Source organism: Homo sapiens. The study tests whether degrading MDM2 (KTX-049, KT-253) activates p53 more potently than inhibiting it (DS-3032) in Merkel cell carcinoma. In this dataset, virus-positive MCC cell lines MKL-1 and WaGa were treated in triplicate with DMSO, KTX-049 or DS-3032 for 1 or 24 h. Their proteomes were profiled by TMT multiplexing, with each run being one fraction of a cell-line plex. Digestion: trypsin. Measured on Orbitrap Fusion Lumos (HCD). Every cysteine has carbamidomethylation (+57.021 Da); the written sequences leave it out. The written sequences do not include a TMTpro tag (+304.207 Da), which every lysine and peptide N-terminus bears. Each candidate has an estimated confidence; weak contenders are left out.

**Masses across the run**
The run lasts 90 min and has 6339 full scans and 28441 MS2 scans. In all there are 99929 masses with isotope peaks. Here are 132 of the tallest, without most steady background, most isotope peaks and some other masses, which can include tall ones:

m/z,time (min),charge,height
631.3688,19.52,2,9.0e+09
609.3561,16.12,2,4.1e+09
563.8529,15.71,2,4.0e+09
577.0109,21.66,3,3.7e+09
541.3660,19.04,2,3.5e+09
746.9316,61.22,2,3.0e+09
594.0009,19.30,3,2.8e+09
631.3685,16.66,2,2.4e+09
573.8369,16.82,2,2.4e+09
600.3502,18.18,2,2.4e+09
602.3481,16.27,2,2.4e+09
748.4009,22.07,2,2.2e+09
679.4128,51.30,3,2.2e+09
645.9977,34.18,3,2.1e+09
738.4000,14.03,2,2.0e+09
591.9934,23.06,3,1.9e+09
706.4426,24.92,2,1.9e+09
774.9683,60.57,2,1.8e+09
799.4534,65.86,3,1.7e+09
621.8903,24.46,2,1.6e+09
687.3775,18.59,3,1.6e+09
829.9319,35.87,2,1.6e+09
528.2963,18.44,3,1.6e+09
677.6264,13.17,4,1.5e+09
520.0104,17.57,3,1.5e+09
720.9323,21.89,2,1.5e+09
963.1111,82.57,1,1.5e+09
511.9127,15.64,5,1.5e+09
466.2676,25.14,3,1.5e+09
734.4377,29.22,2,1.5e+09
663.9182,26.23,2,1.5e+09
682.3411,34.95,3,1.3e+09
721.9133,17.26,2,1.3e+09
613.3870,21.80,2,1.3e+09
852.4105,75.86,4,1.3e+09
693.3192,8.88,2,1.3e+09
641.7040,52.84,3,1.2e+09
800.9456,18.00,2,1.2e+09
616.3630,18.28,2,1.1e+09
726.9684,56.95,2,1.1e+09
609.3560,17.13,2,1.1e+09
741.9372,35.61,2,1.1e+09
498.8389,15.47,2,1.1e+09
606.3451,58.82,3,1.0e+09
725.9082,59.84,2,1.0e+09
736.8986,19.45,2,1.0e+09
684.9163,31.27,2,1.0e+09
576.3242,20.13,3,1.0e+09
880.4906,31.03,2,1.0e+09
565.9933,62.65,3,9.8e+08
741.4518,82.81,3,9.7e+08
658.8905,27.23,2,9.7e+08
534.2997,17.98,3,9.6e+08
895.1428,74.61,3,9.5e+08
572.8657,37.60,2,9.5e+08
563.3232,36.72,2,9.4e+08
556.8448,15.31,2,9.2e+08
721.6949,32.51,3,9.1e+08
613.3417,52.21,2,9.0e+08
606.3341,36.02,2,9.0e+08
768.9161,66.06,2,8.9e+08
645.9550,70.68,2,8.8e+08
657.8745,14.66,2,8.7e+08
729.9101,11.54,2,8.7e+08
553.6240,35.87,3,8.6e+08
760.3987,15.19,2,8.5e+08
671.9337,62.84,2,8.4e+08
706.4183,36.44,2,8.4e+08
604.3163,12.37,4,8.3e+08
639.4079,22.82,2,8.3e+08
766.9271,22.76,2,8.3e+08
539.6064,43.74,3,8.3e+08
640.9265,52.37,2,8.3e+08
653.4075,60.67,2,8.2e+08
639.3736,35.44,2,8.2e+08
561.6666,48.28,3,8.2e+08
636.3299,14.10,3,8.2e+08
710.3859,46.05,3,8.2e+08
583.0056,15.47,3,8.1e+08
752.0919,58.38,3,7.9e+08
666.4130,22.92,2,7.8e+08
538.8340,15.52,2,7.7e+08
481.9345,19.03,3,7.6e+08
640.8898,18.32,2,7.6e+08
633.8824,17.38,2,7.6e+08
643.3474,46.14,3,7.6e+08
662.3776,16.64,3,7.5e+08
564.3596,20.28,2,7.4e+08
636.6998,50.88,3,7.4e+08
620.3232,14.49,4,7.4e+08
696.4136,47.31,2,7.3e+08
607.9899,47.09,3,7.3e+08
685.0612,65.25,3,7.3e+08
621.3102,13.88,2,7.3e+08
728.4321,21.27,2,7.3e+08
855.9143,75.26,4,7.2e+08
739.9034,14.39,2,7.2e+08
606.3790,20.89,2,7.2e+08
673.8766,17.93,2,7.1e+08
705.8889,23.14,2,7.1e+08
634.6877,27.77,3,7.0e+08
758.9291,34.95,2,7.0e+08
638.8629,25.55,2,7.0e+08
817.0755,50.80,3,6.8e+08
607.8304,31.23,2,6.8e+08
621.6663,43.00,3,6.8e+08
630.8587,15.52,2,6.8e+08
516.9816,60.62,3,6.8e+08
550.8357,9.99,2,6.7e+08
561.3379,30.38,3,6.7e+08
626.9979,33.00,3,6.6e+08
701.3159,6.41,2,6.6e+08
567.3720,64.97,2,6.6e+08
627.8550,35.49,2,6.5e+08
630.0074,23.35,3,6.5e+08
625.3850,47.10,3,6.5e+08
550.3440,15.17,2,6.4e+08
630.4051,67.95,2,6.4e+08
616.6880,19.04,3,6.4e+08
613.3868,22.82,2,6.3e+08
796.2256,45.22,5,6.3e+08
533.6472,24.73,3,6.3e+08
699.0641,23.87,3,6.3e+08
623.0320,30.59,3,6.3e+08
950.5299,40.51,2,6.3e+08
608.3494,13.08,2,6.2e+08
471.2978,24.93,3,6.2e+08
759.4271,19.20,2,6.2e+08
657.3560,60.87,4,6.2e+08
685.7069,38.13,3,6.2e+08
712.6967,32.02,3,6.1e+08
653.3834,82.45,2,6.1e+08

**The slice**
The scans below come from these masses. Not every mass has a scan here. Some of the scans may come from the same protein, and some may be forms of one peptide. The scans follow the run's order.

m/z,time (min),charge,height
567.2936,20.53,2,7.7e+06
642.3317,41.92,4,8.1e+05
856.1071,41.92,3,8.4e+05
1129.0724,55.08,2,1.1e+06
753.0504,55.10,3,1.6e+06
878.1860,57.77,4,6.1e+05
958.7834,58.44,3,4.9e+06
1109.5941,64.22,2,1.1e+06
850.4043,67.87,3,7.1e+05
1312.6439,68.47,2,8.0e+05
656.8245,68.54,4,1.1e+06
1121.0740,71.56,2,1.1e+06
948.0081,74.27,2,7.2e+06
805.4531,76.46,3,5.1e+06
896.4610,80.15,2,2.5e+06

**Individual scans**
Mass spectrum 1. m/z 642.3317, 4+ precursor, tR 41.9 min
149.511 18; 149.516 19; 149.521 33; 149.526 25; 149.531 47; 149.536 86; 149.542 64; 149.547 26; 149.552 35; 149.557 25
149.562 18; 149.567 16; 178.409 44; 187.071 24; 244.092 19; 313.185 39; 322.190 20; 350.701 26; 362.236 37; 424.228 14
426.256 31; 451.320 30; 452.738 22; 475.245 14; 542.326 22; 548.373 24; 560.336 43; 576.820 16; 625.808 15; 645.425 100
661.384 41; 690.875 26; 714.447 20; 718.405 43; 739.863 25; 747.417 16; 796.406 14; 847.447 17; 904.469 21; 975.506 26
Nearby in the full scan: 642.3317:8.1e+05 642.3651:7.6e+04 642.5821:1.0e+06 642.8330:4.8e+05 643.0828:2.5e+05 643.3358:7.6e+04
Best candidate: GPTTGEGALDLSDVHS[Phospho]PPK (very strong)
From: Centrosomal protein 43 (CEP43, O95684)
Peaks accounted for: int GE = 187.071 | int GEG = 244.092 | b_1 = 362.236 | y_5-H3PO4(2+) = 426.256 | y_1 = 451.320 | y_5(2+) = 475.245 | b_3-H2O = 542.326 | y_2 = 548.373 | b_3 = 560.336 | y_8-H3PO4(2+) = 576.820 | y_8(2+) = 625.808 | y_3 = 645.425 | b_4 = 661.384 | y_10-H3PO4(2+) = 690.875 | y_4-H3PO4 = 714.447 | b_5 = 718.405 | y_10(2+) = 739.863 | y_11-H3PO4(2+) = 747.417 | y_11(2+) = 796.406 | b_6 = 847.447 | b_7 = 904.469 | b_8 = 975.506

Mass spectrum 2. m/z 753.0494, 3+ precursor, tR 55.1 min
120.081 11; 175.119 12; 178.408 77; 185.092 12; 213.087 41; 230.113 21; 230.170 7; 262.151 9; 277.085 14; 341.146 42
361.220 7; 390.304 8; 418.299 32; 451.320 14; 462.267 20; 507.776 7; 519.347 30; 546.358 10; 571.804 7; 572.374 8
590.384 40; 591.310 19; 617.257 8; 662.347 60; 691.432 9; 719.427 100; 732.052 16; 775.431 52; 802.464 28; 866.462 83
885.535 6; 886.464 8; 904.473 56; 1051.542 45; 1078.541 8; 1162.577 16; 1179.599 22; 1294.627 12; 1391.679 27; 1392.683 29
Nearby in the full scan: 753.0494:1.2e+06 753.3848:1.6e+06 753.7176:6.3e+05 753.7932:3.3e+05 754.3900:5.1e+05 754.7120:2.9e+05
Best candidate: LTAEM[Oxidation]PDQFEIAETVSR (very strong)
From: Tight junction protein ZO-3 (TJP3, O95049)
Peaks accounted for: Imm-F = 120.081 | y_1 = 175.119 | int PD-CO = 185.092 | int PD = 213.087 | y_2 = 262.151 | int EM[Oxidation] = 277.085 | int PDQ = 341.146 | y_3 = 361.220 | a_1 = 390.304 | b_1 = 418.299 | y_4 = 462.267 | b_2 = 519.347 | b_3-H2O = 572.374 | b_3 = 590.384 | y_5 = 591.310 | int PDQFE = 617.257 | y_6 = 662.347 | a_4 = 691.432 | b_4 = 719.427 | y_7 = 775.431 | b_5-CH4SO = 802.464 | b_5 = 866.462 | y_8-H2O = 886.464 | y_8 = 904.473 | y_9 = 1051.542 | b_7 = 1078.541 | y_10-NH3 = 1162.577 | y_10 = 1179.599 | y_11 = 1294.627 | y_12 = 1391.679 | y_12 M+1 = 1392.683

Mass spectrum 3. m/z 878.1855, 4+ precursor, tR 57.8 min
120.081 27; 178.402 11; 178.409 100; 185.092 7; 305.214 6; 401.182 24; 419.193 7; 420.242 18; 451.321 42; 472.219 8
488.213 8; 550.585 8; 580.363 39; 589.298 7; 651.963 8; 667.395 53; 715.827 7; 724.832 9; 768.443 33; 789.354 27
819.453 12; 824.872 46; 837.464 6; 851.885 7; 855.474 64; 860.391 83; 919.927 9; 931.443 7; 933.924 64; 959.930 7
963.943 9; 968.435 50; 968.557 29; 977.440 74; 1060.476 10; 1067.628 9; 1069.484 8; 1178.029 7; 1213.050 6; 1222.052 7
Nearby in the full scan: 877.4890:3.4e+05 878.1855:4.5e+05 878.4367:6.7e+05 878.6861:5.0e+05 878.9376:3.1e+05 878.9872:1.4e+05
Best candidate: N[Deamidated]GSETHTGNTGSEAAFSPSFSAVISTSEK (very strong)
From: Inositol polyphosphate 1-phosphatase (INPP1, P49441)
Peaks accounted for: Imm-F = 120.081 | int SP = 185.092 | whole tag = 305.214 | int EAAF = 419.193 | b_1 = 420.242 | y_1 = 451.321 | y_2 = 580.363 | int PSFSAV = 589.298 | y_3 = 667.395 | b_12-H2O(2+) = 715.827 | b_12(2+) = 724.832 | y_4 = 768.443 | b_13(2+) = 789.354 | b_14(2+) = 824.872 | y_5-H2O = 837.464 | b_15-NH3(2+) = 851.885 | y_5 = 855.474 | b_15(2+) = 860.391 | b_6 = 931.443 | b_16(2+) = 933.924 | b_17-H2O(2+) = 968.435 | y_6 = 968.557 | b_17(2+) = 977.440 | b_19-H2O(2+) = 1060.476 | y_7 = 1067.628 | b_19(2+) = 1069.484 | b_21-NH3(2+) = 1178.029 | b_22-H2O(2+) = 1213.050 | b_22(2+) = 1222.052

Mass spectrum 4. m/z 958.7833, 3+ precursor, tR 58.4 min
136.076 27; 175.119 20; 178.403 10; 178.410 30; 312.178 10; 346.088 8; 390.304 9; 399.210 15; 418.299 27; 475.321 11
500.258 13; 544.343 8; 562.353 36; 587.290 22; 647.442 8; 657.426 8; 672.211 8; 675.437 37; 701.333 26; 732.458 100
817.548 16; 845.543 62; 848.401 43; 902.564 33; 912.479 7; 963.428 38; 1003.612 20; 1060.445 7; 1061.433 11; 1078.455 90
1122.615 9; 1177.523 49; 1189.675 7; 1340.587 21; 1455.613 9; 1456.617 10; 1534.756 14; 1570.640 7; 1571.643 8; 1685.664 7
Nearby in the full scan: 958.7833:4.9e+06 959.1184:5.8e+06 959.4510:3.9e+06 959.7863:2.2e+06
Best candidate: IGSLGLGTGEDDDYVDDFNSTSHR (very strong)
From: Centrosomal protein 43 (CEP43, O95684)
Peaks accounted for: Imm-Y = 136.076 | y_1 = 175.119 | y_2 = 312.178 | int DDD = 346.088 | a_1 = 390.304 | y_3 = 399.210 | b_1 = 418.299 | b_2 = 475.321 | y_4 = 500.258 | b_3-H2O = 544.343 | b_3 = 562.353 | y_5 = 587.290 | a_4 = 647.442 | b_4-H2O = 657.426 | b_4 = 675.437 | y_6 = 701.333 | b_5 = 732.458 | a_6 = 817.548 | b_6 = 845.543 | y_7 = 848.401 | b_7 = 902.564 | y_8 = 963.428 | b_8 = 1003.612 | y_9-H2O = 1060.445 | y_9-NH3 = 1061.433 | y_9 = 1078.455 | y_10 = 1177.523 | b_10 = 1189.675 | y_11 = 1340.587 | y_12 = 1455.613 | y_12 M+1 = 1456.617 | b_13 = 1534.756 | y_13 = 1570.640 | y_13 M+1 = 1571.643 | y_14 = 1685.664

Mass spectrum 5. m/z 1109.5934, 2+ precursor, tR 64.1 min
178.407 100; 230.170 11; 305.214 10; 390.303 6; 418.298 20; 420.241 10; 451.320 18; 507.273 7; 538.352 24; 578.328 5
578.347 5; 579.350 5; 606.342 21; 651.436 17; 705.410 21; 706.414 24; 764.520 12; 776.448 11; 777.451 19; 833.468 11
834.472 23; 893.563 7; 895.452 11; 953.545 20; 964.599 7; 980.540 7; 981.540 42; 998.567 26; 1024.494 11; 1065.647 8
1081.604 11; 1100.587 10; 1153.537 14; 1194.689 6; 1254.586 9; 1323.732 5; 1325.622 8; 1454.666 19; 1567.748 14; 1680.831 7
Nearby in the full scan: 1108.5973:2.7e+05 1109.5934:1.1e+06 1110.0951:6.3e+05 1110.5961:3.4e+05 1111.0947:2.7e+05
Best candidate: LCSTEEETAELLSK (very strong)
From: Inositol polyphosphate 1-phosphatase (INPP1, P49441)
Peaks accounted for: whole tag = 305.214 | a_1 = 390.303 | b_1 = 418.298 | y_1 = 451.320 | y_2 = 538.352 | b_2 = 578.328 | y_3 = 651.436 | y_4 = 764.520 | y_5 = 893.563 | b_5 = 895.452 | y_6 = 964.599 | b_6 = 1024.494 | y_7 = 1065.647 | precursor-H2O(2+) = 1100.587 | b_7 = 1153.537 | y_8 = 1194.689 | b_8 = 1254.586 | y_9 = 1323.732 | b_9 = 1325.622 | b_10 = 1454.666 | b_11 = 1567.748 | b_12 = 1680.831

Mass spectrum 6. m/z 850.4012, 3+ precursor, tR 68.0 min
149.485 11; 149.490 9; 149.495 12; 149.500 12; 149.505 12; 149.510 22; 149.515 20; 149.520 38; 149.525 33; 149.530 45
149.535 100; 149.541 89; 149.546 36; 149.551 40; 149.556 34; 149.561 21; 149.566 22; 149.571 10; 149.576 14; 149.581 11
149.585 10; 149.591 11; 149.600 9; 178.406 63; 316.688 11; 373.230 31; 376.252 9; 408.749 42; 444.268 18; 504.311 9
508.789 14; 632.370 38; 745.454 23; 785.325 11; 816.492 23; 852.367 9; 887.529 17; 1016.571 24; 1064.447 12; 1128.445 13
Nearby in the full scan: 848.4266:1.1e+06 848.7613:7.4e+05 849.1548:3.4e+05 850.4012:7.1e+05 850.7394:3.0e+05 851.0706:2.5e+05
Best candidate: AQQLAAELEVEM[Oxidation]MADM[Oxidation]YNR (weak); alternatively AQQLAAELEVEMM[Oxidation]ADM[Oxidation]YNR (weak)
The peaks do not settle the modification site.
From: Mitochondrial import inner membrane translocase subunit Tim10 (TIMM10, P62072)
Peaks accounted for (first sequence): b_1 = 376.252 | b_2 = 504.311 | b_3 = 632.370 | b_4 = 745.454 | y_6 = 785.325 | b_5 = 816.492 | y_7-CH4SO = 852.367 | b_6 = 887.529 | b_7 = 1016.571 | y_9-CH4SO = 1128.445

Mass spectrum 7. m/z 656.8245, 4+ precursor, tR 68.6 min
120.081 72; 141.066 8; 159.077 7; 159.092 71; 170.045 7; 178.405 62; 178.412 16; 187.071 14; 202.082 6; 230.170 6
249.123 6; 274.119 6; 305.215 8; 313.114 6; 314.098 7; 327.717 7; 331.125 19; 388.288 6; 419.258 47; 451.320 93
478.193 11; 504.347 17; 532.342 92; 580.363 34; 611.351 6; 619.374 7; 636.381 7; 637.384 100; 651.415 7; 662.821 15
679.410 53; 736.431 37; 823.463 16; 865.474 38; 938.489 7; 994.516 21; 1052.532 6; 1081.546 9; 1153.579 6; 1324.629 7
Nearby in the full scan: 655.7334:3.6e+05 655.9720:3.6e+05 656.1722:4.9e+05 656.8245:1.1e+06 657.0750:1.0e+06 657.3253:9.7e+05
Best candidate: NIFGEESNEFTNDWGEK (very strong)
From: Inositol polyphosphate 1-phosphatase (INPP1, P49441)
Peaks accounted for: Imm-F = 120.081 | int GE-CO = 159.077 | Imm-W = 159.092 | int GE = 187.071 | int SN = 202.082 | int FT = 249.123 | whole tag = 305.215 | int ESN-H2O = 313.114 | int ESN = 331.125 | b_1 = 419.258 | y_1 = 451.320 | int SNEF = 478.193 | a_2 = 504.347 | b_2 = 532.342 | y_2 = 580.363 | y_3-H2O = 619.374 | y_3 = 637.384 | a_3 = 651.415 | b_3 = 679.410 | b_4 = 736.431 | y_4 = 823.463 | b_5 = 865.474 | y_5 = 938.489 | b_6 = 994.516 | y_6 = 1052.532 | b_7 = 1081.546 | y_7 = 1153.579 | b_9 = 1324.629

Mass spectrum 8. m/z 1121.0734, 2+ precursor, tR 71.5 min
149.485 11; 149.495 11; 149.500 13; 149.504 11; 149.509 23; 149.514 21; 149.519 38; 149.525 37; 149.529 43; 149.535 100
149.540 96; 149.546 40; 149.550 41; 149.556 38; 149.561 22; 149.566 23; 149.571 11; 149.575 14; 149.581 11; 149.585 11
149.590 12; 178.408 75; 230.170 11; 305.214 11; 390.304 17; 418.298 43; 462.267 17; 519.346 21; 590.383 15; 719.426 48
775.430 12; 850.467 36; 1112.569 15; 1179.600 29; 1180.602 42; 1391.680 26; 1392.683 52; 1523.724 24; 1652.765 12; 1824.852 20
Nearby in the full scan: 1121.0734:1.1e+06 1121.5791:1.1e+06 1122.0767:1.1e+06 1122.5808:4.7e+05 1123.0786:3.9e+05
Relative to scan 2, this peptide measures about 15.99 Da lighter. The peaks in common include scan 2's b_1, b_2, b_3, b_4, y_4, y_7, y_10 and y_12. Shifted by that mass: scan 2's b_5 to 850.467.
Best candidate: LTAEMPDQFEIAETVSR (very strong)
From: Tight junction protein ZO-3 (TJP3, O95049)
Peaks accounted for: whole tag = 305.214 | a_1 = 390.304 | b_1 = 418.298 | y_4 = 462.267 | b_2 = 519.346 | b_3 = 590.383 | b_4 = 719.426 | y_7 = 775.430 | b_5 = 850.467 | precursor-NH3(2+) = 1112.569 | y_10 = 1179.600 | y_10 M+1 = 1180.602 | y_12 = 1391.680

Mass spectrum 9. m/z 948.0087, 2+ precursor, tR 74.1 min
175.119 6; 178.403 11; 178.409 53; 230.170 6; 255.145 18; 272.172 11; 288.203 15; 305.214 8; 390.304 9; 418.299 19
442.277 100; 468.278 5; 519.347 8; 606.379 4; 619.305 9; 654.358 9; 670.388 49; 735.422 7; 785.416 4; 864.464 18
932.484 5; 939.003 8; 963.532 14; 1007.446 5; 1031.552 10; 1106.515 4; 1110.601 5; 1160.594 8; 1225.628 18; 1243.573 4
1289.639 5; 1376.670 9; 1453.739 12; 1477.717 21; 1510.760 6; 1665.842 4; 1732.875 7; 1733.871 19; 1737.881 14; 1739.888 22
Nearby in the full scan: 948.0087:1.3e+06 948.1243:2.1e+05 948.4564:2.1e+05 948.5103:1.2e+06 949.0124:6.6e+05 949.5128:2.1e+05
Best candidate: LTSEEVFDLDGIPR (very strong)
From: Serine/threonine-protein phosphatase 2B catalytic subunit beta isoform (PPP3CB, P16298)
Peaks accounted for: y_1 = 175.119 | y_2-NH3 = 255.145 | y_2 = 272.172 | whole tag = 305.214 | a_1 = 390.304 | b_1 = 418.299 | y_4 = 442.277 | b_2 = 519.347 | b_3 = 606.379 | y_6 = 670.388 | b_4 = 735.422 | y_7 = 785.416 | b_5 = 864.464 | y_8 = 932.484 | precursor-H2O(2+) = 939.003 | b_6 = 963.532 | y_9 = 1031.552 | b_7 = 1110.601 | y_10 = 1160.594 | b_8 = 1225.628 | y_11 = 1289.639 | y_12 = 1376.670 | b_10 = 1453.739 | y_13 = 1477.717 | b_11 = 1510.760

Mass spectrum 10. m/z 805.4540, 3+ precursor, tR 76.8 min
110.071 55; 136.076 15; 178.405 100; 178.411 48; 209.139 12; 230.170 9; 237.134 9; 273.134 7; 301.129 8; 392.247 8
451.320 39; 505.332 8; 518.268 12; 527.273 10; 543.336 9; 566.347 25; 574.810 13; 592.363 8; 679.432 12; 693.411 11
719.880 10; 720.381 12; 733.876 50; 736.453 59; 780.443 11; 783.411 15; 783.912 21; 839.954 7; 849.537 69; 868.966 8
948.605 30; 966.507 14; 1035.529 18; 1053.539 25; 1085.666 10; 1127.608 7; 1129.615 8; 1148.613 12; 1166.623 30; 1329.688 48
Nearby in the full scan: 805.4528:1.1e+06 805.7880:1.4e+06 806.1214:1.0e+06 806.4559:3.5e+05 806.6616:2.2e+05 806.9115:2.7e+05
Best candidate: SLSTSGESLYHVLGLDK (very strong)
From: DnaJ homolog subfamily C member 5 (DNAJC5, Q9H3Z4)
Peaks accounted for: Imm-H = 110.071 | Imm-Y = 136.076 | int HV-CO = 209.139 | int HV = 237.134 | int YH-CO = 273.134 | int YH = 301.129 | b_1 = 392.247 | y_1 = 451.320 | b_2 = 505.332 | y_7(2+) = 543.336 | y_2 = 566.347 | b_3 = 592.363 | y_3 = 679.432 | b_4 = 693.411 | b_11(2+) = 733.876 | y_4 = 736.453 | b_5 = 780.443 | b_12(2+) = 783.411 | b_12(2+) M+1 = 783.912 | b_13(2+) = 839.954 | y_5 = 849.537 | y_6 = 948.605 | b_7 = 966.507 | b_8-H2O = 1035.529 | b_8 = 1053.539 | y_7 = 1085.666 | b_9-H2O = 1148.613 | b_9 = 1166.623 | b_10 = 1329.688

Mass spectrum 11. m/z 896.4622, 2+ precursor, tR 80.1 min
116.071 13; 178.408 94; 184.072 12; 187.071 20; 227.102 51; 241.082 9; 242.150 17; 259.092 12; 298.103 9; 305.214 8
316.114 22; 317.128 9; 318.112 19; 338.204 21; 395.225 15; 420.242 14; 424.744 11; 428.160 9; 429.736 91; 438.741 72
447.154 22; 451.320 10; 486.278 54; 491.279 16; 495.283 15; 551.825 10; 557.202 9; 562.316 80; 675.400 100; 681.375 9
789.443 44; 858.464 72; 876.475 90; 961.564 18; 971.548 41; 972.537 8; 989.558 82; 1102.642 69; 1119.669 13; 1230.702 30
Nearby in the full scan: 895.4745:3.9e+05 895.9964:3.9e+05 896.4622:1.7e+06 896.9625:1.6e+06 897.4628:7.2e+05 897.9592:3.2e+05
Best candidate: DAAINSLLQMGEEP (very strong)
From: Toll-interacting protein (TOLLIP, Q9H0E2)
Peaks accounted for: y_1 = 116.071 | int GE = 187.071 | y_2-H2O = 227.102 | int EE-H2O = 241.082 | int LQ = 242.150 | int EE = 259.092 | int GEE-H2O = 298.103 | whole tag = 305.214 | int GEE = 316.114 | int QMG = 317.128 | int MGE = 318.112 | b_1 = 420.242 | int MGEE = 447.154 | int LLQM = 486.278 | b_2 = 491.279 | b_3 = 562.316 | b_4 = 675.400 | b_5 = 789.443 | b_6-H2O = 858.464 | b_6 = 876.475 | a_7 = 961.564 | b_7-H2O = 971.548 | b_7-NH3 = 972.537 | b_7 = 989.558 | b_8 = 1102.642 | b_9 = 1230.702

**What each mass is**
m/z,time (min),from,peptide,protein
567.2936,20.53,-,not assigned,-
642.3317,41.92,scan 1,GPTTGEGALDLSDVHS[Phospho]PPK,CEP43
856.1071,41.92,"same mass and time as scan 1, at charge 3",GPTTGEGALDLSDVHS[Phospho]PPK,CEP43
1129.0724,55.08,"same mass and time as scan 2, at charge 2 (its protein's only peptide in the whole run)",LTAEM[Oxidation]PDQFEIAETVSR,TJP3 (rests on one peptide)
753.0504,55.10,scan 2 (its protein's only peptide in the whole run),LTAEM[Oxidation]PDQFEIAETVSR,TJP3 (rests on one peptide)
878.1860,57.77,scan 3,N[Deamidated]GSETHTGNTGSEAAFSPSFSAVISTSEK,INPP1
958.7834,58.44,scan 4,IGSLGLGTGEDDDYVDDFNSTSHR,CEP43
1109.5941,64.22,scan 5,LCSTEEETAELLSK,INPP1
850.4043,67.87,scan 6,AQQLAAELEVEM[Oxidation]MADM[Oxidation]YNR (site uncertain),TIMM10
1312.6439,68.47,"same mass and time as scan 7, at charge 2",NIFGEESNEFTNDWGEK,INPP1
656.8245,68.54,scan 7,NIFGEESNEFTNDWGEK,INPP1
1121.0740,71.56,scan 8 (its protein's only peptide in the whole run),LTAEMPDQFEIAETVSR,TJP3 (rests on one peptide)
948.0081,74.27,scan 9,LTSEEVFDLDGIPR,PPP3CB
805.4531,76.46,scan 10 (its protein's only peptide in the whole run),SLSTSGESLYHVLGLDK,DNAJC5 (rests on one peptide)
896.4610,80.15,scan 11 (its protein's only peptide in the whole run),DAAINSLLQMGEEP,TOLLIP (rests on one peptide)

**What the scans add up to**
- Scans 1 and 4: 2 peptides of Centrosomal protein 43 (CEP43, O95684). These scans cover residues 141-159 and 324-347 of its 399 residues.
- Scans 3, 5 and 7: 3 peptides of Inositol polyphosphate 1-phosphatase (INPP1, P49441). These scans cover residues 75-91, 96-109 and 241-269 of its 399 residues.